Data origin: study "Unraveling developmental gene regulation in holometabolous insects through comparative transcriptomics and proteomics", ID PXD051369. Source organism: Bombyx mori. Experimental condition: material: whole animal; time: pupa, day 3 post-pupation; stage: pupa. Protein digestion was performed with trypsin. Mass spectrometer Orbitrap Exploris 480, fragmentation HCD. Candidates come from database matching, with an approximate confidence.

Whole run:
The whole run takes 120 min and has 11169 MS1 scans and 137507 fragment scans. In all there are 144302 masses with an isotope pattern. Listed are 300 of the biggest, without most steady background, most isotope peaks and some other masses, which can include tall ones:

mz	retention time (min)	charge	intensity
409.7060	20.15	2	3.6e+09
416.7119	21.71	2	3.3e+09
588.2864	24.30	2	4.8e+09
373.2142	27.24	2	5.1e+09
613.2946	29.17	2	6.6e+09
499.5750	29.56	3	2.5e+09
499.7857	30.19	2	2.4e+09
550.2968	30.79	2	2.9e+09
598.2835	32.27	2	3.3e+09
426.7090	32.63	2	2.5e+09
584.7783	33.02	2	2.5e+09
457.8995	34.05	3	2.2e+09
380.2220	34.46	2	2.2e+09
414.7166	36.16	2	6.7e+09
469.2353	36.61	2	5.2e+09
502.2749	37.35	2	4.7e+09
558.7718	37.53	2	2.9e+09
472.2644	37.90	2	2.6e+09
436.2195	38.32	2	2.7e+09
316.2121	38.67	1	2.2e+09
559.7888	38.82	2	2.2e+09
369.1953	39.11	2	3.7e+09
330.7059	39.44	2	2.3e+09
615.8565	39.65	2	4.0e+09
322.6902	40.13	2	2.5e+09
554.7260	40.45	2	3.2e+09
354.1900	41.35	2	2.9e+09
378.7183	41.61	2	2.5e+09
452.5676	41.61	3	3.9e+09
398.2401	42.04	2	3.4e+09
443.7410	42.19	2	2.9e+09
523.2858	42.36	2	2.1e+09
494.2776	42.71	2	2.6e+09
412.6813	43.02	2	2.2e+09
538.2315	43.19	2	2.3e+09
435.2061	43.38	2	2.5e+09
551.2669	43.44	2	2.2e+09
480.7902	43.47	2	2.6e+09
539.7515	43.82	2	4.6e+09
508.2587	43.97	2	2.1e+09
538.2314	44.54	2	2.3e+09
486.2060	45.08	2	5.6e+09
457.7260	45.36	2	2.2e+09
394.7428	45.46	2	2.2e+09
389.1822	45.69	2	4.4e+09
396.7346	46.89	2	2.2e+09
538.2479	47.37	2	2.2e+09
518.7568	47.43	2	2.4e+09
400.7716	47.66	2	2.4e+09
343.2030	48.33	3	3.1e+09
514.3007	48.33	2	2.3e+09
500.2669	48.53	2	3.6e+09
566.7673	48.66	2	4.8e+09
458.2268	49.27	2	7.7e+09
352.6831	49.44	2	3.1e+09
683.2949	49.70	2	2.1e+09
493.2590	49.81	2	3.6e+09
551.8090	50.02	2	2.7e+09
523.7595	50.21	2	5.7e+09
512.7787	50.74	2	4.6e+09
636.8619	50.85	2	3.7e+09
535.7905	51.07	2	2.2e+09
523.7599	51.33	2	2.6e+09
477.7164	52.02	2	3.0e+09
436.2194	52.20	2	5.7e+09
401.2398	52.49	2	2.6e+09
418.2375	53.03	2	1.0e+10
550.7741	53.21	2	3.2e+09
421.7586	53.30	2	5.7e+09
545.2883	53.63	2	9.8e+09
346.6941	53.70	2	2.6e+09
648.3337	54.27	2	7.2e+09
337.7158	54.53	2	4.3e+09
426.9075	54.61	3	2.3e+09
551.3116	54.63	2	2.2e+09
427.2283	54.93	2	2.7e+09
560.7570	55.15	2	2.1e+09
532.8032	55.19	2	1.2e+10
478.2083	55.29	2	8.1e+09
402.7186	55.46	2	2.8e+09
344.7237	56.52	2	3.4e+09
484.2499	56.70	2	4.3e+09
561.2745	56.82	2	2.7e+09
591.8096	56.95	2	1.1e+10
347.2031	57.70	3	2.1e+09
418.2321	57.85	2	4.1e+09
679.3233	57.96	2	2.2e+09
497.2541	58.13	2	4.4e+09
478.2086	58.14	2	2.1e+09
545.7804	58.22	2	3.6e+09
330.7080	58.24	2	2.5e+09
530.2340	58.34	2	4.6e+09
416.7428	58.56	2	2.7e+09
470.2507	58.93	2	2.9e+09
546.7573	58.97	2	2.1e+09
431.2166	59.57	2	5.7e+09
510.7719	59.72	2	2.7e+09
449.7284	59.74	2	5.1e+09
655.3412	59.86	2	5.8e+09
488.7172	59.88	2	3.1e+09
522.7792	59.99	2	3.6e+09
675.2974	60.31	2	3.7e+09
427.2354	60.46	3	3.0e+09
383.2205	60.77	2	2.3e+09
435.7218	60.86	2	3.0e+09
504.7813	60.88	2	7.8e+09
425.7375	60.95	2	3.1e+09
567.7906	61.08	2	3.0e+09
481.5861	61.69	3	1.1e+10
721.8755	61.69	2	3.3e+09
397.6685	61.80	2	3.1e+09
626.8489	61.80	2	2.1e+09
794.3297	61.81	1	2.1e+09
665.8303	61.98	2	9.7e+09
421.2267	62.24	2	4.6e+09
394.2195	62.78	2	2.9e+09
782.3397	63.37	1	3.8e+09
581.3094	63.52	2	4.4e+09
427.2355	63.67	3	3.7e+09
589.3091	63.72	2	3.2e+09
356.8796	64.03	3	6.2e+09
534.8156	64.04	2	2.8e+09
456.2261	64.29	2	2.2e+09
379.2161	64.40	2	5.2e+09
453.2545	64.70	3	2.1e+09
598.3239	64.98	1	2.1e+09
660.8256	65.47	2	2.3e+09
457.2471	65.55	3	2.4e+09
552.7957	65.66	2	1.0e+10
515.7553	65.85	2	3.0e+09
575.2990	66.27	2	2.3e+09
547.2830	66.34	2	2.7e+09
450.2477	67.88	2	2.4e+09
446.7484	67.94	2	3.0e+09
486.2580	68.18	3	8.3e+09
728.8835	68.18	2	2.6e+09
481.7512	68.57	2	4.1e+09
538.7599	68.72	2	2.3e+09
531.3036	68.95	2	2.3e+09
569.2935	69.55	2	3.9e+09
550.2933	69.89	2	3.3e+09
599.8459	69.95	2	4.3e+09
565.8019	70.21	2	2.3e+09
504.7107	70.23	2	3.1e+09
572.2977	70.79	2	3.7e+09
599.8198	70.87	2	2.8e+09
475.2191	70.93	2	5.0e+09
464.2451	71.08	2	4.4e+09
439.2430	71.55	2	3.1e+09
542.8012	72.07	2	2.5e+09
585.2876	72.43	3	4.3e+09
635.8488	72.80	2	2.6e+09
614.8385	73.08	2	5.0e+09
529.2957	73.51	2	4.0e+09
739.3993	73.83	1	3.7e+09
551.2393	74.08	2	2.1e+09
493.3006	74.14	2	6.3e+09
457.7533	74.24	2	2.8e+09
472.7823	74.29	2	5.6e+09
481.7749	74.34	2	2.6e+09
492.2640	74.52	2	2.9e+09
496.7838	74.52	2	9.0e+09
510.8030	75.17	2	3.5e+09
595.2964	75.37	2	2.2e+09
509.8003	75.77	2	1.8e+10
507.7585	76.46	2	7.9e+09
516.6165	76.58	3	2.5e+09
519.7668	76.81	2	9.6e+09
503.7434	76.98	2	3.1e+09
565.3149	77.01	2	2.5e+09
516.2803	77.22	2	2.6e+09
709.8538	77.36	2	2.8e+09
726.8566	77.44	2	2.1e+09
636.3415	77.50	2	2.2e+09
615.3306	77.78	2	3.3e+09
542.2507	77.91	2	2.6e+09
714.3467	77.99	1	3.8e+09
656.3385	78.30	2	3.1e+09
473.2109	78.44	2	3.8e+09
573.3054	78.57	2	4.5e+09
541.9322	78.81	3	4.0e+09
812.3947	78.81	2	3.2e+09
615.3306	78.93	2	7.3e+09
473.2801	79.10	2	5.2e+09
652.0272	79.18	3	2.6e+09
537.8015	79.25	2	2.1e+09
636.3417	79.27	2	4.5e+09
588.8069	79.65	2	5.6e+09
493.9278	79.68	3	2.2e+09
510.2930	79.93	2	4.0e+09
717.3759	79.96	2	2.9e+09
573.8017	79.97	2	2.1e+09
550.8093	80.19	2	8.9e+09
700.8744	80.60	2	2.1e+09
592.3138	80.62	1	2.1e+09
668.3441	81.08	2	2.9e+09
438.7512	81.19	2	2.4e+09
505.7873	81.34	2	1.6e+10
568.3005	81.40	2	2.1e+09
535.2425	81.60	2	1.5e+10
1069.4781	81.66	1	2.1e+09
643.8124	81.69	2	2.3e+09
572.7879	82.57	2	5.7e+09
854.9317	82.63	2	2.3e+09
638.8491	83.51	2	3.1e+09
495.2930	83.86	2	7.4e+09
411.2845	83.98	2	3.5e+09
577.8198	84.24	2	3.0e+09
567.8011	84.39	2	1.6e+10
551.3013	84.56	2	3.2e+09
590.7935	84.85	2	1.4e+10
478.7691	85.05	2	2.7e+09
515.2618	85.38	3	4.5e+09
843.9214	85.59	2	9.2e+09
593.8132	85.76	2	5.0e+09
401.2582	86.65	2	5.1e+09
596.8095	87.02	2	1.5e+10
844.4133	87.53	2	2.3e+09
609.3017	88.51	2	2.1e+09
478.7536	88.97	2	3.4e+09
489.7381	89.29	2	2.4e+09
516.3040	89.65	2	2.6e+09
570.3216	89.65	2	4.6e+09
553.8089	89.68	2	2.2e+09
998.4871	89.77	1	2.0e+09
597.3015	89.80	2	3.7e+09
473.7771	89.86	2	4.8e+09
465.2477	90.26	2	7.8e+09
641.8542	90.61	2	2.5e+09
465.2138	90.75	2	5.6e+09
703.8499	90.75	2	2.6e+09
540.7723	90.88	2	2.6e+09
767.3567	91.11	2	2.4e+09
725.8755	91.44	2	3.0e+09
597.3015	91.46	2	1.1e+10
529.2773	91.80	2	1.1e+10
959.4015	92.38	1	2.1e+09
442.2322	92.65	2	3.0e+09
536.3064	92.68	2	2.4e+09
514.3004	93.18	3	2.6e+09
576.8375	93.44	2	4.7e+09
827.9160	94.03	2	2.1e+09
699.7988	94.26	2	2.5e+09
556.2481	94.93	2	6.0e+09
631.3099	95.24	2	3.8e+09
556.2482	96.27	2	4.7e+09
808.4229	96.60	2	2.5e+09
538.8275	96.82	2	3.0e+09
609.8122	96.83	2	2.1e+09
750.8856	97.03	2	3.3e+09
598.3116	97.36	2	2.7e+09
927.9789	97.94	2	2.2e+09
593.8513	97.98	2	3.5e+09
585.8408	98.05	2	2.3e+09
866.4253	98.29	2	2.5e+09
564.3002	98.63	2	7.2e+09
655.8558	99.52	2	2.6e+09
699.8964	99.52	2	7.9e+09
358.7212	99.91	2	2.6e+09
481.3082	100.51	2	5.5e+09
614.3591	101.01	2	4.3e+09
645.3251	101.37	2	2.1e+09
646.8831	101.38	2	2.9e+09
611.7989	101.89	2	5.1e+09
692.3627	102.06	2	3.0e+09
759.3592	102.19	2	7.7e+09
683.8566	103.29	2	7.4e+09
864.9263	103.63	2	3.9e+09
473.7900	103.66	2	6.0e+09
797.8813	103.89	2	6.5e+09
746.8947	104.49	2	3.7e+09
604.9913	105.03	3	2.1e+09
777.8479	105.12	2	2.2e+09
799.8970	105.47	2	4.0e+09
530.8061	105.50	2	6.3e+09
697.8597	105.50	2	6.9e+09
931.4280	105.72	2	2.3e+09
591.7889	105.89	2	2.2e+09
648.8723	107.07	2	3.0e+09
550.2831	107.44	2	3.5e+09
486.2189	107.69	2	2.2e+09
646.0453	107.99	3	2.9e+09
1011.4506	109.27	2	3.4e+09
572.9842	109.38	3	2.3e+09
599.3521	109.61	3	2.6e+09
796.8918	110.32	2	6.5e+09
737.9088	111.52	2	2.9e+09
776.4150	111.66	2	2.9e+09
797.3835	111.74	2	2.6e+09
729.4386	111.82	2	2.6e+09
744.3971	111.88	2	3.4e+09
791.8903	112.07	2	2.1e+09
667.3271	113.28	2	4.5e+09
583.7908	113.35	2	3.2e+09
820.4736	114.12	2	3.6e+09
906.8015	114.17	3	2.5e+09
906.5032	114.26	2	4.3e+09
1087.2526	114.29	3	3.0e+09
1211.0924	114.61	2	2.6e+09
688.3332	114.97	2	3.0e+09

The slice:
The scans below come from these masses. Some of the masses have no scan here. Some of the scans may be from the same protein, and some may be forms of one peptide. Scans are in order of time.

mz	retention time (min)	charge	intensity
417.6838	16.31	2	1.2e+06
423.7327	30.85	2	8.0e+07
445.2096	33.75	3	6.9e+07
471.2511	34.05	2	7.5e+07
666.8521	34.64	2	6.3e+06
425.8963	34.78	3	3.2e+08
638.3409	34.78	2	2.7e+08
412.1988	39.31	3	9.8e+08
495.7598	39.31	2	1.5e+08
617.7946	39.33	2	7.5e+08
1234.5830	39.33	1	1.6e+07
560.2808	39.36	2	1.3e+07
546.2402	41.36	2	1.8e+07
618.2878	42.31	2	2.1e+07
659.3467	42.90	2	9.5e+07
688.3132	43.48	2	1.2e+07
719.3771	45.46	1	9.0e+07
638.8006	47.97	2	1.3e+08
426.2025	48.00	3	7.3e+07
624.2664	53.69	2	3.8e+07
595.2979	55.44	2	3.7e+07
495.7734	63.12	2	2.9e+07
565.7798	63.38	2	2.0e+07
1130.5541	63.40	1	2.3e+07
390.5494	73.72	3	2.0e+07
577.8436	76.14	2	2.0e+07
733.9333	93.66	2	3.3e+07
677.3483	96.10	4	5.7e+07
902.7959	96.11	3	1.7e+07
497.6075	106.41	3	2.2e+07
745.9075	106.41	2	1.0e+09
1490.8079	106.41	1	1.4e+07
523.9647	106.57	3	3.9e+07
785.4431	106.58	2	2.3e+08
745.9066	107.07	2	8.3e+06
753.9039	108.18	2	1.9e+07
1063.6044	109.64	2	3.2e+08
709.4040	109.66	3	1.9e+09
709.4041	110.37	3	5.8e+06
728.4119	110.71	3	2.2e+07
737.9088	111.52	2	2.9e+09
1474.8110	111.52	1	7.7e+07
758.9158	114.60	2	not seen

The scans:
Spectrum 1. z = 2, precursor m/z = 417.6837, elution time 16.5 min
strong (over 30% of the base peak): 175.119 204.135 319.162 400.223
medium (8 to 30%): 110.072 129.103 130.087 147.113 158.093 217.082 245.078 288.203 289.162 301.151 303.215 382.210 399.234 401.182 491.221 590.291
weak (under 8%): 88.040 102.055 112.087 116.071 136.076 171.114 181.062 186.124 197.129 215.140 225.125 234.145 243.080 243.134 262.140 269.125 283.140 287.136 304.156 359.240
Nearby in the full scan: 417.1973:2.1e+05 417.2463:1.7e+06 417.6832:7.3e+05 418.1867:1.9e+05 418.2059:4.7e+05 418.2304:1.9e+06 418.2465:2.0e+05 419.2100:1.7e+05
First choice: DEVSDNR, probability 40%
What each peak is:
y1 175.119
y2 289.162
y4 491.221
y5 590.291
b2 245.078
y1-NH3 158.093
y5-NH3^2+ 287.136
a1 88.040
a2 217.082
E immonium 102.055
R-NH3 immonium 112.087

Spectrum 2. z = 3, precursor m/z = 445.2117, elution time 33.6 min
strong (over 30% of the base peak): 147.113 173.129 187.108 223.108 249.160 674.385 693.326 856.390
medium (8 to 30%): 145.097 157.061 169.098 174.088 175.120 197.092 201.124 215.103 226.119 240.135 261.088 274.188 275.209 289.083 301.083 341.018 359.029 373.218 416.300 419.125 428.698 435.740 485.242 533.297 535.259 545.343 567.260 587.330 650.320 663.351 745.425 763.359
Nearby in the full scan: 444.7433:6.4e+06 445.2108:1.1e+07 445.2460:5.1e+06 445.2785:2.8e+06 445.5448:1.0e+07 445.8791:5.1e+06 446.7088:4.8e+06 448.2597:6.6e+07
First choice: NSYIYC[Carbamidomethyl]EEKK, probability 90%
What each peak is:
y1 147.113
y2 275.209
y4 533.297
y5 693.326
y6 856.390
y6^2+ 428.698
y7^2+ 485.242
a2 174.088
C[Carbamidomethyl]EE internal 419.125

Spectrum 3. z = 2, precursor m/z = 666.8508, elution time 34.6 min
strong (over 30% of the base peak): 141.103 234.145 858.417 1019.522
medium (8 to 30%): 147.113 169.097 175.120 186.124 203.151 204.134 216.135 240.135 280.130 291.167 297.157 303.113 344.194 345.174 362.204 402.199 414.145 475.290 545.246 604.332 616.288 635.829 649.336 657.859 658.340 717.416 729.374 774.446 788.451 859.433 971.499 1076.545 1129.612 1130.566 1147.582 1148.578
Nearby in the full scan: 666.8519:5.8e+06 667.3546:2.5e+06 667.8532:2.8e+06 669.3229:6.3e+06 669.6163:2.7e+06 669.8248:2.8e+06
First choice: [Carbamidomethyl]-KQC[Carbamidomethyl]AAIEIQSK, probability 50%; or K[Carbamidomethyl]QC[Carbamidomethyl]AAIEIQSK, probability 35%
Same sequence; the site is what is uncertain.
What each peak is, taking the likeliest candidate:
y1 147.113
y2 234.145
y3 362.204
y4 475.290
y5 604.332
y6 717.416
y7 788.451
y9 1019.522
y10 1147.582
b1 186.124
b4 545.246
b5 616.288
b6 729.374
b7 858.417
b8 971.499
y2-H2O 216.135
y3-H2O 344.194
y3-NH3 345.174
b2-NH3 297.157
precursor-NH3^2+ 658.340
C[Carbamidomethyl]AA internal 303.113
y10 M+1 1148.578

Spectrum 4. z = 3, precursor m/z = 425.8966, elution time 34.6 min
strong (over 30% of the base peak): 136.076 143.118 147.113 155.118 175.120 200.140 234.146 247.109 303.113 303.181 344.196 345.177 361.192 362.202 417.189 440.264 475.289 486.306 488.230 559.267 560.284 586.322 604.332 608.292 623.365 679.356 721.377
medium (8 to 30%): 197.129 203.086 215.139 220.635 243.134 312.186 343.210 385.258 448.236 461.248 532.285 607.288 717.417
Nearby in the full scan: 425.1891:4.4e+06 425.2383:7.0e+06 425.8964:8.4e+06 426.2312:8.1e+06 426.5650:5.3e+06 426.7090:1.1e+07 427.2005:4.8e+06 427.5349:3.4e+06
First choice: KQC[Carbamidomethyl]AAIEIQSK, probability 99%
What each peak is:
y1 147.113
y2 234.146
y3 362.202
y4 475.289
y5 604.332
y6 717.417
b3 417.189
b4 488.230
b5 559.267
y3-H2O 344.196
y3-NH3 345.177
y5-H2O 586.322
C[Carbamidomethyl]AA internal 303.113

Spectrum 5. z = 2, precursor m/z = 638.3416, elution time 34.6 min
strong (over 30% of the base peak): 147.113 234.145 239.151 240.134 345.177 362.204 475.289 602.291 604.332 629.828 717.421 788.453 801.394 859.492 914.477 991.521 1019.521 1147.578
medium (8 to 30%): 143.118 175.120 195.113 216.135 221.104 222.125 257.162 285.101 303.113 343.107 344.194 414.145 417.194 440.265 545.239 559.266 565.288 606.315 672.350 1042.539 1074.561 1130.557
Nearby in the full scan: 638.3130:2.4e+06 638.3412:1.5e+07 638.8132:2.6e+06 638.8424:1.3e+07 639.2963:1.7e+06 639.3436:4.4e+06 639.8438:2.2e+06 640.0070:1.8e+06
The same neutral mass as scan 4, at another charge and at about the same time. Recurring here: that scan's b3, b5, y1, y2, y3, y4, y5 and y6.
First choice: KQC[Carbamidomethyl]AAIEIQSK, probability 99%
What each peak is:
y1 147.113
y2 234.145
y3 362.204
y4 475.289
y5 604.332
y6 717.421
y7 788.453
y8 859.492
y9 1019.521
y10 1147.578
b2 257.162
b3 417.194
b5 559.266
b6 672.350
b7 801.394
b8 914.477
b9 1042.539
b10^2+ 565.288
y2-H2O 216.135
y3-H2O 344.194
y3-NH3 345.177
y10-NH3 1130.557
b2-H2O 239.151
b2-NH3 240.134
precursor-NH3^2+ 629.828
C[Carbamidomethyl]AA internal 303.113

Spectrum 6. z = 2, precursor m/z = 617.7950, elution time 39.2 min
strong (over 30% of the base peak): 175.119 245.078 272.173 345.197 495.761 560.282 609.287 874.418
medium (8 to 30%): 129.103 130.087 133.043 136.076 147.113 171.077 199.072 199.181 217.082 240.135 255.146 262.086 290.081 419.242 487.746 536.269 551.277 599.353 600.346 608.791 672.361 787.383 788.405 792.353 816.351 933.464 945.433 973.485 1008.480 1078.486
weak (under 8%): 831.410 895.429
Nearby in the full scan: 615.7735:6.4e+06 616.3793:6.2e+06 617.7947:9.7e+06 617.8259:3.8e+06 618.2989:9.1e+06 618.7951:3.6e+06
First choice: DEVSDNRFPR, probability 99%
What each peak is:
y1 175.119
y2 272.173
y3 419.242
y5^2+ 345.197
y8^2+ 495.761
y9^2+ 560.282
b2 245.078
b7 816.351
y2-NH3 255.146
y5-NH3 672.361
y6-NH3 787.383
y7-NH3 874.418
y8-NH3 973.485
y9-H2O^2+ 551.277
a2 217.082
precursor-H2O^2+ 608.791
precursor-NH3^2+ 609.287

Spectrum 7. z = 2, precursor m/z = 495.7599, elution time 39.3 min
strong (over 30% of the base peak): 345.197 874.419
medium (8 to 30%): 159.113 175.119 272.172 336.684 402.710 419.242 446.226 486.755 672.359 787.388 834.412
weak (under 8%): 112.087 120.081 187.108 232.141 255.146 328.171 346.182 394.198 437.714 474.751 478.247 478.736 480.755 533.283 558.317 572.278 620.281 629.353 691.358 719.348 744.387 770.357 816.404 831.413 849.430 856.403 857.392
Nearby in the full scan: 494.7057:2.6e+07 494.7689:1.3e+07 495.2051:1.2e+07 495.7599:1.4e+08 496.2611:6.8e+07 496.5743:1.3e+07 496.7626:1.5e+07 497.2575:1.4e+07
Relative to scan 6, the neutral mass is about 244.07 Da lighter. The two peak together, so the shorter may have broken off the longer in the ion source. The peaks in common include scan 6's y1, y2, y3 and y5^2+. Shifted by that mass: scan 6's b7 to 572.278 (b5 here).
First choice: VSDNRFPR, probability 99%
What each peak is:
y1 175.119
y2 272.172
y3 419.242
y5^2+ 345.197
y6^2+ 402.710
y7^2+ 446.226
b2 187.108
b5 572.278
b6 719.348
b7 816.404
y2-NH3 255.146
y4-NH3 558.317
y5-NH3 672.359
y5-NH3^2+ 336.684
y6-NH3 787.388
y6-NH3^2+ 394.198
y7-NH3 874.419
y7-NH3^2+ 437.714
a2 159.113
a6 691.358
precursor-H2O^2+ 486.755
R-NH3 immonium 112.087
F immonium 120.081

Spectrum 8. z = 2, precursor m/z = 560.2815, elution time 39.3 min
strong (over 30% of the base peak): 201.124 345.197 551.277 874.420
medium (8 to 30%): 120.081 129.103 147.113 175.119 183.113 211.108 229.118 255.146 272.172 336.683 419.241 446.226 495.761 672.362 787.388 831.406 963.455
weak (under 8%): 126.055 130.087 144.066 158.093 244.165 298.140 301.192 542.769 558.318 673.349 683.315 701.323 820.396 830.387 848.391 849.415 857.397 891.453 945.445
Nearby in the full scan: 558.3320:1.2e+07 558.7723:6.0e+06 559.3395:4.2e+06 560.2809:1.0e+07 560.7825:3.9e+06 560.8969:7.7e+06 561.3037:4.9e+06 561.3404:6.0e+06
Against scan 6, this peptide measures about 115.03 Da lighter. The two peak together, so the shorter may have broken off the longer in the ion source. The peaks in common include scan 6's y1, y2, y3, y5^2+ and y8^2+. Shifted by that mass: that scan's b7 to 701.323 (b6 here).
First choice: EVSDNRFPR, probability 99%
What each peak is:
y1 175.119
y2 272.172
y3 419.241
y5^2+ 345.197
y7 891.453
y7^2+ 446.226
y8^2+ 495.761
b2 229.118
b6 701.323
b7 848.391
b8 945.445
y1-NH3 158.093
y2-NH3 255.146
y4-NH3 558.318
y5-NH3 672.362
y5-NH3^2+ 336.683
y6-NH3 787.388
y7-NH3 874.420
b2-H2O 211.108
b3-H2O 298.140
b6-H2O 683.315
b7-H2O 830.387
a2 201.124
a7 820.396
precursor-H2O^2+ 551.277
F immonium 120.081

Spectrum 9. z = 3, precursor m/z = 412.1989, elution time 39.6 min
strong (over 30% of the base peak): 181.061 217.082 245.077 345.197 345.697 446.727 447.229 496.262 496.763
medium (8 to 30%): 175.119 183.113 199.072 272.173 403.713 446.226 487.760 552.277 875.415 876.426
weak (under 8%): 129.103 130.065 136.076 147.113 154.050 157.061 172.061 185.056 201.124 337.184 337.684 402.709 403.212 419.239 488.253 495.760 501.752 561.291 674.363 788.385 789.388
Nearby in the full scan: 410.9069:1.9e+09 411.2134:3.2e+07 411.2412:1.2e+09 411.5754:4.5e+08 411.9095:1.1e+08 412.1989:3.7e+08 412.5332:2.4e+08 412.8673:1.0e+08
Same neutral mass as scan 6, in a different charge state and at about the same time. Shared peaks include scan 6's b2, y1, y2, y3, y5^2+ and y8^2+.
First choice: DEVSDNRFPR, probability 99%
What each peak is:
y1 175.119
y2 272.173
y3 419.239
y5^2+ 345.197
y6^2+ 402.709
y7^2+ 446.226
y8^2+ 495.760
b2 245.077
a2 217.082

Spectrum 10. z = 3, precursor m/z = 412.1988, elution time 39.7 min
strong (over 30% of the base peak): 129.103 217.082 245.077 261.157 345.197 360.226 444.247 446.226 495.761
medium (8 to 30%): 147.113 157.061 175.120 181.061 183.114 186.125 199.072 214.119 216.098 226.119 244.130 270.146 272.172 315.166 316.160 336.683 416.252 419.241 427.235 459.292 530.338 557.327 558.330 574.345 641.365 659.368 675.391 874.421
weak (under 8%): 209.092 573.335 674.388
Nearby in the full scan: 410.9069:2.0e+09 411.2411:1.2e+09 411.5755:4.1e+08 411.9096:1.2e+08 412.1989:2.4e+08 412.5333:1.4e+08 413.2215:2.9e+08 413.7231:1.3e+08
Same precursor as scan 9 and at about the same time. The peaks in common include scan 9's b2, y1, y2, y3, y5^2+, y7^2+ and y8^2+.
First choice: DEVSDNRFPR, probability 99%
What each peak is:
y1 175.120
y2 272.172
y3 419.241
y5^2+ 345.197
y7^2+ 446.226
y8^2+ 495.761
b2 245.077
y5-NH3^2+ 336.683
y7-NH3 874.421
a2 217.082
Looks chimeric with: KSEVITNVVNK (3+), giving y1 147.113, y2 261.157, y3 360.226, b4 444.247, y4 459.292, b5 557.327, y5 573.335, y6 674.388

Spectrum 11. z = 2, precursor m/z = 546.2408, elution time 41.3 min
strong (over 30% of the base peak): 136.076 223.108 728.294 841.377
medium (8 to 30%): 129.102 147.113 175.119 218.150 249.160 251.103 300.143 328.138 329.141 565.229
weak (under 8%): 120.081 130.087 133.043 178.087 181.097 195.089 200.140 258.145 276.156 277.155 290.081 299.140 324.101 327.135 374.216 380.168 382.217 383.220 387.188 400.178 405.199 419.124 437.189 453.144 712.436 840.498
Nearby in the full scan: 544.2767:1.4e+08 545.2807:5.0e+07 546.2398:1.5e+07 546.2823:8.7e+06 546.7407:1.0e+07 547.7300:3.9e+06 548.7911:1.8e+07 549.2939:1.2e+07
First choice: SYIYC[Carbamidomethyl]EEK, probability 99%
What each peak is:
y1 147.113
y2 276.156
y3 405.199
y4 565.229
y5 728.294
y6 841.377
b2 251.103
y1-H2O 129.102
y1-NH3 130.087
y2-H2O 258.145
y3-H2O 387.188
a2 223.108
YI-CO internal 249.160
YI internal 277.155
C[Carbamidomethyl]E internal 290.081
YC[Carbamidomethyl] internal 324.101
C[Carbamidomethyl]EE internal 419.124
IYC[Carbamidomethyl] internal 437.189
YC[Carbamidomethyl]E internal 453.144
C(cam) immonium 133.043
Y immonium 136.076

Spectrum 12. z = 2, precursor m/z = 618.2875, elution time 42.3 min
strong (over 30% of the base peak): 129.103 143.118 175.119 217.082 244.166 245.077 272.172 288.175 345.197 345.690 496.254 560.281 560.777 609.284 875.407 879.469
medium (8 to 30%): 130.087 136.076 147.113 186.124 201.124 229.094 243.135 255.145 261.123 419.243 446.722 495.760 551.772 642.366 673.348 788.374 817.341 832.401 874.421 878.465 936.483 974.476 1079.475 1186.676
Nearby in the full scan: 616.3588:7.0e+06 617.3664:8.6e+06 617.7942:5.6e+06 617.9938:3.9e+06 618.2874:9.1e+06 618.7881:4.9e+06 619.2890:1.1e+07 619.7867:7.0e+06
Against scan 6, the neutral mass is about 0.99 Da heavier. Shared peaks include that scan's b2, y1, y2 and y3. Moved by the same mass, divided by the ion's charge: scan 6's b7 to 817.341, y5^2+ to 345.690, y8^2+ to 496.254, y9^2+ to 560.777.
First choice: DEVSDN[Deamidated]RFPR, probability 99%
What each peak is:
y1 175.119
y2 272.172
y3 419.243
y5^2+ 345.690
y7^2+ 446.722
y8^2+ 496.254
y9^2+ 560.777
b2 245.077
b7 817.341
y2-NH3 255.145
y5-NH3 673.348
y6-NH3 788.374
y7-H2O 874.421
y7-NH3 875.407
y8-NH3 974.476
y9-H2O^2+ 551.772
a2 217.082
precursor-H2O^2+ 609.284

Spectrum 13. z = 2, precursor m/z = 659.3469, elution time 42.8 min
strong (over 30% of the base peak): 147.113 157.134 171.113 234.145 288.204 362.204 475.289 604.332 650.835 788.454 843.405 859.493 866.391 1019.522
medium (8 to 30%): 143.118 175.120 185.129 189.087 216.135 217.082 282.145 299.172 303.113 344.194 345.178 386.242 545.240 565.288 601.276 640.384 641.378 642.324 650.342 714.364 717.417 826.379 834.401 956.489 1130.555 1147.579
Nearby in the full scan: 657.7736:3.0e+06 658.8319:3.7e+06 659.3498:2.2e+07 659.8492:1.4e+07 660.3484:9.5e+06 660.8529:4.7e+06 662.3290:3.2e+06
Relative to scan 5, this peptide measures about 42.01 Da heavier. The peaks in common include that scan's y3, y4, y5, y6, y7, y8, y9 and y10. Moved by the same mass: scan 5's b2 to 299.172, b5 to 601.276, b6 to 714.364, b7 to 843.405, b8 to 956.489.
First choice: [Acetyl]-KQC[Carbamidomethyl]AAIEIQSK, probability 90%
What each peak is:
y1 147.113
y2 234.145
y3 362.204
y4 475.289
y5 604.332
y6 717.417
y7 788.454
y8 859.493
y9 1019.522
y10 1147.579
b1 171.113
b2 299.172
b5 601.276
b6 714.364
b7 843.405
b8 956.489
y2-H2O 216.135
y3-H2O 344.194
y3-NH3 345.178
y10-NH3 1130.555
y10-H2O^2+ 565.288
b2-NH3 282.145
b7-NH3 826.379
a1 143.118
precursor-H2O^2+ 650.342
precursor-NH3^2+ 650.835
AI-CO internal 157.134
AI internal 185.129
C[Carbamidomethyl]AA internal 303.113

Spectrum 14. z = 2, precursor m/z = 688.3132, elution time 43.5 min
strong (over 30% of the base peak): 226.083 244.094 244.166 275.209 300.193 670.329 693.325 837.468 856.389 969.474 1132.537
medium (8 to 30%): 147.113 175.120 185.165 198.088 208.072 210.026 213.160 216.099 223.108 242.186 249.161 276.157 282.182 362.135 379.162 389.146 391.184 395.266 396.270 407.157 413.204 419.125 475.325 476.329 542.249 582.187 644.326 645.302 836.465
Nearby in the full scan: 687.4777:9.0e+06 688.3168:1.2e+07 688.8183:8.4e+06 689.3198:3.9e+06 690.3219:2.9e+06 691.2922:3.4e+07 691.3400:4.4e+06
Compared with scan 2, the neutral mass is about 42.00 Da heavier. The peaks in common include that scan's y1, y2, y5 and y6.
First choice: [Acetyl]-NSYIYC[Carbamidomethyl]EEKK, probability 80%
What each peak is:
y1 147.113
y2 275.209
y5 693.325
y6 856.389
y7 969.474
y8 1132.537
b2 244.094
b3 407.157
b2-H2O 226.083
b3-H2O 389.146
a2 216.099
a3 379.162
C[Carbamidomethyl]EE internal 419.125
YC[Carbamidomethyl]EE internal 582.187

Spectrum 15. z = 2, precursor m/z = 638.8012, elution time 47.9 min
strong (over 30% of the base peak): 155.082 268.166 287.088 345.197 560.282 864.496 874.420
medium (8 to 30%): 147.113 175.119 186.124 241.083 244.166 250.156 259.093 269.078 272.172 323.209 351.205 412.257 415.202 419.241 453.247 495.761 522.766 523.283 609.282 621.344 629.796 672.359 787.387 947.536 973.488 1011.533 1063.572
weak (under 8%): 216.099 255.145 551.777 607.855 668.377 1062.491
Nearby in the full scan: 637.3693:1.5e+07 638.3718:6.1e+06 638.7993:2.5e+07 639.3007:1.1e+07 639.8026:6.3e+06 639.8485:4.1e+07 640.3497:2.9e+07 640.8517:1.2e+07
Compared with scan 6, the neutral mass is about 42.01 Da heavier. Recurring here: scan 6's y1, y2, y3, y5^2+, y8^2+ and y9^2+. Moved by the same mass: scan 6's b2 to 287.088.
First choice: [Acetyl]-DEVSDNRFPR, probability 85%
What each peak is:
y1 175.119
y2 272.172
y3 419.241
y5^2+ 345.197
y8^2+ 495.761
y9^2+ 560.282
b2 287.088
y2-NH3 255.145
y5-NH3 672.359
y6-NH3 787.387
y7-NH3 874.420
y8-NH3 973.488
b2-H2O 269.078
a2 259.093
precursor-H2O^2+ 629.796

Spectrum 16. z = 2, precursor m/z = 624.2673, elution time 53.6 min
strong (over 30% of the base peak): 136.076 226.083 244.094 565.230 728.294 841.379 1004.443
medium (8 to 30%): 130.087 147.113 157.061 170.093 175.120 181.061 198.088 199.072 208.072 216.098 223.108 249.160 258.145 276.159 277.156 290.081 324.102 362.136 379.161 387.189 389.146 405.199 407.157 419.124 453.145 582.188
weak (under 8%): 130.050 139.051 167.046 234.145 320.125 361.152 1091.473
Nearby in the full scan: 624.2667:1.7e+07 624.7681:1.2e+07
Against scan 11, this peptide measures about 156.05 Da heavier. Recurring here: that scan's y1, y2, y3, y4, y5 and y6. Shifted by that mass: that scan's b2 to 407.157 (b3 here).
First choice: [Acetyl]-NSYIYC[Carbamidomethyl]EEK, probability 90%
What each peak is:
y1 147.113
y2 276.159
y3 405.199
y4 565.230
y5 728.294
y6 841.379
y7 1004.443
y8 1091.473
b1 157.061
b2 244.094
b3 407.157
y1-NH3 130.087
y2-H2O 258.145
y3-H2O 387.189
b2-H2O 226.083
b3-H2O 389.146
a2 216.098
a3 379.161
YI-CO internal 249.160
YI internal 277.156
C[Carbamidomethyl]E internal 290.081
YC[Carbamidomethyl] internal 324.102
C[Carbamidomethyl]EE internal 419.124
YC[Carbamidomethyl]E internal 453.145
YC[Carbamidomethyl]EE internal 582.188
Y immonium 136.076

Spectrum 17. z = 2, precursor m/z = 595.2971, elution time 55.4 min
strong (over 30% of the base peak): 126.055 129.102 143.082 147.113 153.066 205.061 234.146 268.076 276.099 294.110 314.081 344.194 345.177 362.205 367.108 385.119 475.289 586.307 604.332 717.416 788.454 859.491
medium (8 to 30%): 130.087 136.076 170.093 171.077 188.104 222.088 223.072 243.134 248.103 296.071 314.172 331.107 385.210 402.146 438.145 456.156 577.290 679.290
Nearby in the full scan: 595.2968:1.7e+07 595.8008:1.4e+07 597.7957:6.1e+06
Relative to scan 13, the neutral mass is about 128.10 Da lighter. Shared peaks include scan 13's y1, y2, y3, y4, y5, y6, y7 and y8. Shifted by that mass: scan 13's b2 to 171.077 (b1 here).
First choice: [Acetyl]-QC[Carbamidomethyl]AAIEIQSK, probability 65%
What each peak is:
y1 147.113
y2 234.146
y3 362.205
y4 475.289
y5 604.332
y6 717.416
y7 788.454
y8 859.491
b1 171.077
b2 331.107
b3 402.146
y1-H2O 129.102
y1-NH3 130.087
y3-H2O 344.194
y3-NH3 345.177
b2-NH3 314.081
b3-NH3 385.119
b4-NH3 456.156
a1 143.082
IE internal 243.134
AIE internal 314.172
AAIE internal 385.210

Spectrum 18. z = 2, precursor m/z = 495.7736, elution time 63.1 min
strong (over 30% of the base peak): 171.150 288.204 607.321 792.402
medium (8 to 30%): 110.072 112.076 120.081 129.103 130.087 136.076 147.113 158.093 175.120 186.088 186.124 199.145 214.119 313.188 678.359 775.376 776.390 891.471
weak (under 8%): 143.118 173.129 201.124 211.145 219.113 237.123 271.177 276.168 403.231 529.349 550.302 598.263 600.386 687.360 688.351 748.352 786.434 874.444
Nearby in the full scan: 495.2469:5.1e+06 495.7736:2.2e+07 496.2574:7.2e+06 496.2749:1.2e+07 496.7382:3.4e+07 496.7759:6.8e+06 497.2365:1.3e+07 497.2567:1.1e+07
First choice: VVNAGFDLR, probability 99%
What each peak is:
y1 175.120
y2 288.204
y3 403.231
y4 550.302
y5 607.321
y6 678.359
y7 792.402
y8 891.471
b2 199.145
b3 313.188
y1-NH3 158.093
y2-NH3 271.177
y7-NH3 775.376
y8-NH3 874.444
a2 171.150
NA internal 186.088
VN-CO internal 186.124
VN internal 214.119
F immonium 120.081

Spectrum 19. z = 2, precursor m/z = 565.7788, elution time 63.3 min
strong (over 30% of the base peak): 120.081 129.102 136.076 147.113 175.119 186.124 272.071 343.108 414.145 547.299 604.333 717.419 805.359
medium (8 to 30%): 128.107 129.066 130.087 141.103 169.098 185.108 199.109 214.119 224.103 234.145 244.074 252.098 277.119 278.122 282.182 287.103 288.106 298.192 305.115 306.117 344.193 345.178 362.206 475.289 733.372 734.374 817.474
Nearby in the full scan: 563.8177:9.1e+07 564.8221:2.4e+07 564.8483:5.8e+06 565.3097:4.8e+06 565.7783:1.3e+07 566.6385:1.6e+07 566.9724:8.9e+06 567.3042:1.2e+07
Relative to scan 4, this peptide measures about 145.12 Da lighter. The peaks in common include scan 4's y1, y2, y3, y4, y5 and y6. Shifted by that mass: scan 4's b3 to 272.071 (b2 here), b4 to 343.108 (b3 here), b5 to 414.145 (b4 here).
First choice: [Gln->pyro-Glu]-QC[Carbamidomethyl]AAIEIQSK, probability 99%
What each peak is:
y1 147.113
y2 234.145
y3 362.206
y4 475.289
y5 604.333
y6 717.419
b2 272.071
b3 343.108
b4 414.145
y1-H2O 129.102
y1-NH3 130.087
y3-H2O 344.193
y3-NH3 345.178
a2 244.074

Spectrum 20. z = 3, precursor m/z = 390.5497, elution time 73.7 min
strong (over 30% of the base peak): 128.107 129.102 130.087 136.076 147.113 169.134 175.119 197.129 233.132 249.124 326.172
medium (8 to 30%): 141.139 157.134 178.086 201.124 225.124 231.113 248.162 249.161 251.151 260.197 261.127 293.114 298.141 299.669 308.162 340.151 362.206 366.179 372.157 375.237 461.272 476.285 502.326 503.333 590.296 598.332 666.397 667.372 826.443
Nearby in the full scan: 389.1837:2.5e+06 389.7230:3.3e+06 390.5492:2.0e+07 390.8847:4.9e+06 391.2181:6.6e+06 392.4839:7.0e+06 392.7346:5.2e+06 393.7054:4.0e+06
First choice: FT[Dehydrated]LDLHVNTK, probability 55%; or FTLD[Dehydrated]LHVNTK, probability 20%
Same sequence; the site is what is uncertain.
What each peak is, taking the likeliest candidate:
y1 147.113
y2 248.162
y3 362.206
y4 461.272
y5 598.332
y5^2+ 299.669
y7 826.443
b2 231.113
y1-H2O 129.102
y1-NH3 130.087
DLH internal 366.179

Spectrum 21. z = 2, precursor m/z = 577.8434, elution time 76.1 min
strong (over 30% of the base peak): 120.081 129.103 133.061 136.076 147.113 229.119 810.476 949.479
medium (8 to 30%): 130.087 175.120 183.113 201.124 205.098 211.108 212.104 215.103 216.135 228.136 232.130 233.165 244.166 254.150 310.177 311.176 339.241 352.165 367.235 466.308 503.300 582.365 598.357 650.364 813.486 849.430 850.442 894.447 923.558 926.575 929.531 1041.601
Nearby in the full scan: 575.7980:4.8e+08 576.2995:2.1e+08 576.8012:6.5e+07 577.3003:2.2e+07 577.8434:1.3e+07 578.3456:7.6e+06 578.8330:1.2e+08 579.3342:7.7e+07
First choice: IDLSKPGVIVN, probability 99%
What each peak is:
y1 133.061
y2 232.130
y6 598.357
y8 813.486
y9 926.575
y10 1041.601
b2 229.119
b8 810.476
b9 923.558
y2-NH3 215.103
b2-H2O 211.108
b10-NH3^2+ 503.300
a2 201.124
PGV internal 254.150
PGVI internal 367.235
PGVIV internal 466.308

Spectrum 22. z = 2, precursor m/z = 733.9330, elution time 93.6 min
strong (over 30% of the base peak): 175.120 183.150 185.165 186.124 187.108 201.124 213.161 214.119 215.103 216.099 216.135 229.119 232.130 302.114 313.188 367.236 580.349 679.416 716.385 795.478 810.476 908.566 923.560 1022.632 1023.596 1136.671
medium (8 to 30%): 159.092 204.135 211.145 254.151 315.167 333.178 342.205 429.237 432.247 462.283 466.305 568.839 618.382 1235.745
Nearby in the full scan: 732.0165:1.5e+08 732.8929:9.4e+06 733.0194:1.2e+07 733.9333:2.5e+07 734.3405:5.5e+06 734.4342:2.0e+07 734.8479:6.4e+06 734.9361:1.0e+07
Relative to scan 21, this peptide measures about 312.18 Da heavier. Recurring here: scan 21's b2, b8, b9 and y2.
First choice: IDLSKPGVIVNVVN, probability 99%
What each peak is:
y2 232.130
b2 229.119
b3 342.205
b4 429.237
b8 810.476
b9 923.560
b9^2+ 462.283
b10 1022.632
b11 1136.671
b11^2+ 568.839
b12 1235.745
b12^2+ 618.382
y2-H2O 214.119
y2-NH3 215.103
y3-H2O 313.188
a2 201.124
VI-CO internal 185.165
VI internal 213.161
SK internal 216.135
PGV internal 254.151
PGVI internal 367.236
PGVIV internal 466.305
PGVIVN internal 580.349

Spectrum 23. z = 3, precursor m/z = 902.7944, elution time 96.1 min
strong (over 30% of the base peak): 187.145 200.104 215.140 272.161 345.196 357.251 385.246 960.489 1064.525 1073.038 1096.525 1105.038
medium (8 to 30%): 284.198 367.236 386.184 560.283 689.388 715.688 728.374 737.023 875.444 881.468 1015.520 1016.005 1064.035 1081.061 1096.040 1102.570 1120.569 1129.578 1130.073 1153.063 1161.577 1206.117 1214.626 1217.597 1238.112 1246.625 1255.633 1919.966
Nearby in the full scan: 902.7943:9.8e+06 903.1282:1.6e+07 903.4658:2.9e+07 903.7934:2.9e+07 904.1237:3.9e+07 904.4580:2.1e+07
First choice: TLGILPEIGFQM[Oxidation]RDEVSDNRFPR, probability 90%
What each peak is:
y5 689.388
y5^2+ 345.196
y9^2+ 560.283
y18^2+ 1105.038
y19^2+ 1161.577
y21^2+ 1246.625
b2 215.140
b3 272.161
b4 385.246
y18-CH4SO^2+ 1073.038
y18-NH3^2+ 1096.525
y19-CH4SO^2+ 1129.578
y19-NH3^2+ 1153.063
y21-CH4SO^2+ 1214.626
y21-NH3^2+ 1238.112
b4-H2O 367.236
a2 187.145
a4 357.251
precursor-CH4SO^3+ 881.468
LGI internal 284.198
y19-CH4SO^2+ M+1 1130.073

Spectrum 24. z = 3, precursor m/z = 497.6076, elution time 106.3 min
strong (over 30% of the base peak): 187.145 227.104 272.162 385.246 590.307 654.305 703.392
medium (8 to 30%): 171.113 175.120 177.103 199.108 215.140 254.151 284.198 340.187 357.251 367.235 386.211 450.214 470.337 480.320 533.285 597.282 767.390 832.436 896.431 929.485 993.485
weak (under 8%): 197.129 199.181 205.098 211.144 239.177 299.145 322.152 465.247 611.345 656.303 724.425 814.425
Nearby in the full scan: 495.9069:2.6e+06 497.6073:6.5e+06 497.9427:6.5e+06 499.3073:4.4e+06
Relative to scan 23, the neutral mass is about 1215.56 Da lighter. The peaks in common include that scan's b2, b3 and b4.
First choice: TLGILPEIGFQM[Oxidation]R, probability 99%
What each peak is:
y1 175.120
y2 322.152
y3 450.214
y4 597.282
y4^2+ 299.145
y5 654.305
y6 767.390
y7 896.431
y8 993.485
b2 215.140
b3 272.162
b4 385.246
b7 724.425
y4-CH4SO 533.285
y5-CH4SO 590.307
y6-CH4SO 703.392
y7-CH4SO 832.436
y8-CH4SO 929.485
b2-H2O 197.129
b3-H2O 254.151
b4-H2O 367.235
b5-H2O 480.320
a2 187.145
a4 357.251
LG internal 171.113
GF-CO internal 177.103
PE-CO internal 199.108
GF internal 205.098
LP internal 211.144
PE internal 227.104
LGI internal 284.198
LPE internal 340.187

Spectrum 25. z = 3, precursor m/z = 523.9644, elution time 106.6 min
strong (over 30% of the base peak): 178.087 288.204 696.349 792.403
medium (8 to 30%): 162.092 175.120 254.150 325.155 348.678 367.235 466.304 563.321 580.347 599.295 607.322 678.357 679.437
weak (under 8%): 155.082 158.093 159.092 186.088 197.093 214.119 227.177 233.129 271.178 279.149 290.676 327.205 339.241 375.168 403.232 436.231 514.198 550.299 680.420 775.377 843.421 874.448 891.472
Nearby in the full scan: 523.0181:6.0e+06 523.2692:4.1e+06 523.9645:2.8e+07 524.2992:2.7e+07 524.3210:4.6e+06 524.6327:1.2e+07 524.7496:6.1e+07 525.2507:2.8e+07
Relative to scan 18, this peptide measures about 579.34 Da heavier. The peaks in common include that scan's y1, y2, y3, y4, y5, y6, y7 and y8.
First choice: PGVIVNVVNAGFDLR, probability 99%
What each peak is:
y1 175.120
y2 288.204
y3 403.232
y4 550.299
y5 607.322
y6 678.357
y7 792.403
y8 891.472
b2 155.082
b3 254.150
b4 367.235
b5 466.304
b6 580.347
y1-NH3 158.093
y2-NH3 271.178
y7-NH3 775.377
y8-NH3 874.448
b6-NH3 563.321
a4 339.241
NA internal 186.088
VN internal 214.119
IVN internal 327.205

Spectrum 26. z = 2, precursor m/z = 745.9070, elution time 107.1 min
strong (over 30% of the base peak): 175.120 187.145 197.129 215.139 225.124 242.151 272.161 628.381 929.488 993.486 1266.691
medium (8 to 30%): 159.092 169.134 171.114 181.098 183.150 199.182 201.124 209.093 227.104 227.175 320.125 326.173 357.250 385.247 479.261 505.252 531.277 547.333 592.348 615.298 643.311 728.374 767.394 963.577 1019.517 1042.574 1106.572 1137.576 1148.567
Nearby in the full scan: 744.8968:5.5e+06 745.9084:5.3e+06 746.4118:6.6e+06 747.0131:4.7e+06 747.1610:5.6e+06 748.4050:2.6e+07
The same neutral mass as scan 24, in a different charge state. Shared peaks include that scan's b2, b3, b4, y1, y6 and y8.
First choice: TLGILPEIGFQM[Oxidation]R, probability 99%
What each peak is:
y1 175.120
y6 767.394
y8 993.486
y9 1106.572
b2 215.139
b3 272.161
b4 385.247
y8-CH4SO 929.488
y9-CH4SO 1042.574
b2-H2O 197.129
a2 187.145
a4 357.250

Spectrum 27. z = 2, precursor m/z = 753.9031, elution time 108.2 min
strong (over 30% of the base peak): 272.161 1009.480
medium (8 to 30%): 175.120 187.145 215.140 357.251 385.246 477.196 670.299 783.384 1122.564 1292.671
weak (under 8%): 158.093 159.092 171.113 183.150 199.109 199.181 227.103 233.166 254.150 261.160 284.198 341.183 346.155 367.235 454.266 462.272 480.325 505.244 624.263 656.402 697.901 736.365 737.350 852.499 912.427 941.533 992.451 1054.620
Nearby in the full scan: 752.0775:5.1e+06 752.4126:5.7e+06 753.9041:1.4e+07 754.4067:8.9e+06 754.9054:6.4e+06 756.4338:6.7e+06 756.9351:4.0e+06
Against scan 24, the neutral mass is about 15.99 Da heavier. The peaks in common include scan 24's b2, b3, b4 and y1. Shifted by that mass: scan 24's y5 to 670.299, y6 to 783.384, y7 to 912.427, y8 to 1009.480.
First choice: TLGILPEIGFQM[Dioxidation]R, probability 85%
What each peak is:
y1 175.120
y5 670.299
y6 783.384
y7 912.427
y8 1009.480
y8^2+ 505.244
y9 1122.564
y11 1292.671
b2 215.140
b3 272.161
b4 385.246
y1-NH3 158.093
y8-NH3 992.451
b3-H2O 254.150
b4-H2O 367.235
a2 187.145
a4 357.251
LG internal 171.113
PE-CO internal 199.109
PE internal 227.103
LGI internal 284.198

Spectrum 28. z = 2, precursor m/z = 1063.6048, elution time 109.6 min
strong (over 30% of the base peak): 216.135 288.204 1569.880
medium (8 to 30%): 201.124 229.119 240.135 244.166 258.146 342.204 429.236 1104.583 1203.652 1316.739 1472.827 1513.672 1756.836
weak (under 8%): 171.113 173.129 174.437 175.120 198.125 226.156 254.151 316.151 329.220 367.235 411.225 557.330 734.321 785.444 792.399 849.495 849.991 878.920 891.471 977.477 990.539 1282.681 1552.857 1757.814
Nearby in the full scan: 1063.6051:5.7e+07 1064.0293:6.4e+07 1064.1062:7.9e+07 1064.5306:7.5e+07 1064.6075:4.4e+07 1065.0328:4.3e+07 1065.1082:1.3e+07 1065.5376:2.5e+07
Relative to scan 25, this peptide measures about 556.32 Da heavier. The peaks in common include scan 25's y1, y2, y7 and y8.
First choice: IDLSKPGVIVNVVNAGFDLR, probability 99%
What each peak is:
y1 175.120
y2 288.204
y7 792.399
y8 891.471
y9 990.539
y10 1104.583
y11 1203.652
y12 1316.739
y14 1472.827
y15 1569.880
y15^2+ 785.444
y16^2+ 849.495
b2 229.119
b3 342.204
b4 429.236
b5 557.330
y15-NH3 1552.857
b4-H2O 411.225
a2 201.124
SK-H2O internal 198.125
SK internal 216.135
KP internal 226.156
PGV internal 254.151
DLS internal 316.151
LSK internal 329.220
PGVI internal 367.235
y16^2+ M+1 849.991

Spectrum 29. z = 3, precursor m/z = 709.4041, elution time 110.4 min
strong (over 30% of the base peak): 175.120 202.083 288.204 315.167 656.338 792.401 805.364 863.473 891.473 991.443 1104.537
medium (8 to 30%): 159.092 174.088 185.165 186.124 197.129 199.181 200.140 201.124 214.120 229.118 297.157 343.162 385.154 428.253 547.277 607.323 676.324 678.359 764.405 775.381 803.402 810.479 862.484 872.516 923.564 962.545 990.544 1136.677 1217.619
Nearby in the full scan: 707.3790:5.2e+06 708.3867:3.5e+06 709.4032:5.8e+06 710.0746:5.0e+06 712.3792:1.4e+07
The same neutral mass as scan 28, in a different charge state. Recurring here: that scan's b2, y1, y2, y7, y8 and y9.
First choice: IDLSKPGVIVNVVNAGFDLR, probability 99%
What each peak is:
y1 175.120
y2 288.204
y5 607.323
y6 678.359
y7 792.401
y8 891.473
y9 990.544
b2 229.118
b8 810.479
b9 923.564
b11 1136.677
b17^2+ 862.484
y7-NH3 775.381
a2 201.124

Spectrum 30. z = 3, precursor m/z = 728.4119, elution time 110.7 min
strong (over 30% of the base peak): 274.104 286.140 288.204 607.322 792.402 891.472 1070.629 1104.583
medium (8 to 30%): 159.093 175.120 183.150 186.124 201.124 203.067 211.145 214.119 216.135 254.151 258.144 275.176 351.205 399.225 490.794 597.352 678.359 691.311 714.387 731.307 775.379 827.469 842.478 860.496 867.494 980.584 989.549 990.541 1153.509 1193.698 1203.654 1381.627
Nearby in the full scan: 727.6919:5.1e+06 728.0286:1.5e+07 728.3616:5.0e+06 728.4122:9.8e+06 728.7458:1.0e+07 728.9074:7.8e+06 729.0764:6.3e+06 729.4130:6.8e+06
Against scan 28, this peptide measures about 57.02 Da heavier. Recurring here: scan 28's y1, y2, y7, y8, y9, y10 and y11. Moved by the same mass: scan 28's b2 to 286.140, b3 to 399.225.
First choice: [Carbamidomethyl]-IDLSKPGVIVNVVNAGFDLR, probability 60%; or ID[Carbamidomethyl]LSKPGVIVNVVNAGFDLR, probability 10%
Same sequence; the site is what is uncertain.
What each peak is, taking the likeliest candidate:
y1 175.120
y2 288.204
y5 607.322
y6 678.359
y7 792.402
y8 891.472
y9 990.541
y10 1104.583
y11 1203.654
b2 286.140
b3 399.225
b8 867.494
b9 980.584
b9^2+ 490.794
b11 1193.698
b11^2+ 597.352
y7-NH3 775.379
a2 258.144
VN-CO internal 186.124
LS internal 201.124
VN internal 214.119
SK internal 216.135
PGV internal 254.151

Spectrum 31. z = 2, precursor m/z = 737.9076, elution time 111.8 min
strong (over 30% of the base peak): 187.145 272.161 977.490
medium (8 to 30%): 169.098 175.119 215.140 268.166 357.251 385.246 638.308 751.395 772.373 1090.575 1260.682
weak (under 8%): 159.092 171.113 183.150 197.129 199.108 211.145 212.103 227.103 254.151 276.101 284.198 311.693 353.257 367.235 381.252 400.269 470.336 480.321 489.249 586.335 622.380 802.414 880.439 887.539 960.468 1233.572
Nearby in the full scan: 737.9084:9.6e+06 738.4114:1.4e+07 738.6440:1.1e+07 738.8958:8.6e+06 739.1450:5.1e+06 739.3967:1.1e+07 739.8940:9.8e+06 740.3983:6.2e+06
Relative to scan 26, this peptide measures about 16.00 Da lighter. The peaks in common include scan 26's b2, b3, b4 and y1. Shifted by that mass: scan 26's y6 to 751.395, y8 to 977.490, y9 to 1090.575.
First choice: TLGILPEIGFQMR, probability 99%
What each peak is:
y1 175.119
y5 638.308
y6 751.395
y7 880.439
y8 977.490
y8^2+ 489.249
y9 1090.575
y11 1260.682
b2 215.140
b3 272.161
b4 385.246
y8-NH3 960.468
b2-H2O 197.129
b3-H2O 254.151
b4-H2O 367.235
b5-H2O 480.321
a2 187.145
a4 357.251
LG internal 171.113
LP-CO internal 183.150
PE-CO internal 199.108
LP internal 211.145
PE internal 227.103
LGI internal 284.198
GILP internal 381.252

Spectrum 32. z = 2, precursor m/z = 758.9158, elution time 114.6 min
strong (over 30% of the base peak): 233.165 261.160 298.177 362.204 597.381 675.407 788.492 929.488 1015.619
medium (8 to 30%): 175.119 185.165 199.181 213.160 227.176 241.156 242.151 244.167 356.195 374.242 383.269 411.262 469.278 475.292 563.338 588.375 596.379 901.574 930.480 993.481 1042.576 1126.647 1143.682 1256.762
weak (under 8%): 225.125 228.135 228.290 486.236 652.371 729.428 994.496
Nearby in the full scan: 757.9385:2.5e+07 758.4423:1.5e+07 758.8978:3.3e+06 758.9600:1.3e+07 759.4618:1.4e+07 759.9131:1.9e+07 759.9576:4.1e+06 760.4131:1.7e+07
First choice: [Delta:H(2)C(2)]-TLGILPEIGFQM[Oxidation]R, probability 35%
What each peak is:
y1 175.119
y8 993.481
b2 241.156
b3 298.177
b4 411.262
y8-CH4SO 929.488
y9-CH4SO 1042.576
a2 213.160
a4 383.269

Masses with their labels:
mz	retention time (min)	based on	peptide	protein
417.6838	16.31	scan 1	DEVSDNR (only a guess)	Apolipophorins (A0A8R2AHC4), if the peptide is right
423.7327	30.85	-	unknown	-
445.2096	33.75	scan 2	NSYIYC[Carbamidomethyl]EEKK	Apolipophorins (A0A8R2AHC4)
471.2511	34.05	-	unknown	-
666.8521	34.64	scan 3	[Carbamidomethyl]-KQC[Carbamidomethyl]AAIEIQSK (site uncertain)	Apolipophorins (A0A8R2AHC4)
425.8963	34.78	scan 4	KQC[Carbamidomethyl]AAIEIQSK	Apolipophorins (A0A8R2AHC4)
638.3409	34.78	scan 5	KQC[Carbamidomethyl]AAIEIQSK	Apolipophorins (A0A8R2AHC4)
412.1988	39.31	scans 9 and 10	DEVSDNRFPR	Apolipophorins (A0A8R2AHC4)
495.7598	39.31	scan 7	VSDNRFPR	Apolipophorins (A0A8R2AHC4)
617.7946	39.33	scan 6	DEVSDNRFPR	Apolipophorins (A0A8R2AHC4)
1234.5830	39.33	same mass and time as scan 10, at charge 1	DEVSDNRFPR	Apolipophorins (A0A8R2AHC4)
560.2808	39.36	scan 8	EVSDNRFPR	Apolipophorins (A0A8R2AHC4)
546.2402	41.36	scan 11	SYIYC[Carbamidomethyl]EEK	Apolipophorins (A0A8R2AHC4)
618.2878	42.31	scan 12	DEVSDN[Deamidated]RFPR	Apolipophorins (A0A8R2AHC4)
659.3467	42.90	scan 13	[Acetyl]-KQC[Carbamidomethyl]AAIEIQSK	Apolipophorins (A0A8R2AHC4)
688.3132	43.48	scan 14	[Acetyl]-NSYIYC[Carbamidomethyl]EEKK (uncertain)	Apolipophorins (A0A8R2AHC4), if the peptide is right
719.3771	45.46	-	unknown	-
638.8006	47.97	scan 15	[Acetyl]-DEVSDNRFPR	Apolipophorins (A0A8R2AHC4)
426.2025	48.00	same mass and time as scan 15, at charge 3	[Acetyl]-DEVSDNRFPR	Apolipophorins (A0A8R2AHC4)
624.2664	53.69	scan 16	[Acetyl]-NSYIYC[Carbamidomethyl]EEK	Apolipophorins (A0A8R2AHC4)
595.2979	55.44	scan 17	[Acetyl]-QC[Carbamidomethyl]AAIEIQSK (uncertain)	Apolipophorins (A0A8R2AHC4), if the peptide is right
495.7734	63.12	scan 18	VVNAGFDLR	Apolipophorins (A0A8R2AHC4)
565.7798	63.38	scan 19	[Gln->pyro-Glu]-QC[Carbamidomethyl]AAIEIQSK	Apolipophorins (A0A8R2AHC4)
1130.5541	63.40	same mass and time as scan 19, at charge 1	[Gln->pyro-Glu]-QC[Carbamidomethyl]AAIEIQSK	Apolipophorins (A0A8R2AHC4)
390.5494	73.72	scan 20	FT[Dehydrated]LDLHVNTK (uncertain)	Apolipophorins (A0A8R2AHC4), if the peptide is right
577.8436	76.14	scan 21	IDLSKPGVIVN	Apolipophorins (A0A8R2AHC4)
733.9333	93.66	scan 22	IDLSKPGVIVNVVN	Apolipophorins (A0A8R2AHC4)
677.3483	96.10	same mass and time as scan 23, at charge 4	TLGILPEIGFQM[Oxidation]RDEVSDNRFPR	Apolipophorins (A0A8R2AHC4)
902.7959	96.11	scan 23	TLGILPEIGFQM[Oxidation]RDEVSDNRFPR	Apolipophorins (A0A8R2AHC4)
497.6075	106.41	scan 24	TLGILPEIGFQM[Oxidation]R	Apolipophorins (A0A8R2AHC4)
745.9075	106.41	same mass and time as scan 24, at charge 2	TLGILPEIGFQM[Oxidation]R	Apolipophorins (A0A8R2AHC4)
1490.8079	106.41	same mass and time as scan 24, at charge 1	TLGILPEIGFQM[Oxidation]R	Apolipophorins (A0A8R2AHC4)
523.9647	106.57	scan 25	PGVIVNVVNAGFDLR	Apolipophorins (A0A8R2AHC4)
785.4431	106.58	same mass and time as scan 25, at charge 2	PGVIVNVVNAGFDLR	Apolipophorins (A0A8R2AHC4)
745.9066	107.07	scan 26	TLGILPEIGFQM[Oxidation]R	Apolipophorins (A0A8R2AHC4)
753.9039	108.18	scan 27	TLGILPEIGFQM[Dioxidation]R	Apolipophorins (A0A8R2AHC4)
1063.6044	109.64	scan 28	IDLSKPGVIVNVVNAGFDLR	Apolipophorins (A0A8R2AHC4)
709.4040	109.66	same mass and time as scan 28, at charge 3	IDLSKPGVIVNVVNAGFDLR	Apolipophorins (A0A8R2AHC4)
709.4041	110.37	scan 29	IDLSKPGVIVNVVNAGFDLR	Apolipophorins (A0A8R2AHC4)
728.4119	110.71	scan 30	[Carbamidomethyl]-IDLSKPGVIVNVVNAGFDLR (uncertain)	Apolipophorins (A0A8R2AHC4), if the peptide is right
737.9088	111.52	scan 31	TLGILPEIGFQMR	Apolipophorins (A0A8R2AHC4)
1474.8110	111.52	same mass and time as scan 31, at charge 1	TLGILPEIGFQMR	Apolipophorins (A0A8R2AHC4)
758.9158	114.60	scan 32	[Delta:H(2)C(2)]-TLGILPEIGFQM[Oxidation]R (only a guess)	Apolipophorins (A0A8R2AHC4), if the peptide is right

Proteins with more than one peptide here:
- Scans 2, 3, 4, 5, 6, 7, 8, 9, 10, 11, 12, 13, 15, 16, 18, 19, 21, 22, 23, 24, 25, 26, 27, 28, 29 and 31: 15 peptides of Apolipophorins (A0A8R2AHC4). These scans cover residues 2053-2115 of its 3317 residues. Scans 1, 14, 17, 20, 30 and 32 may belong here too.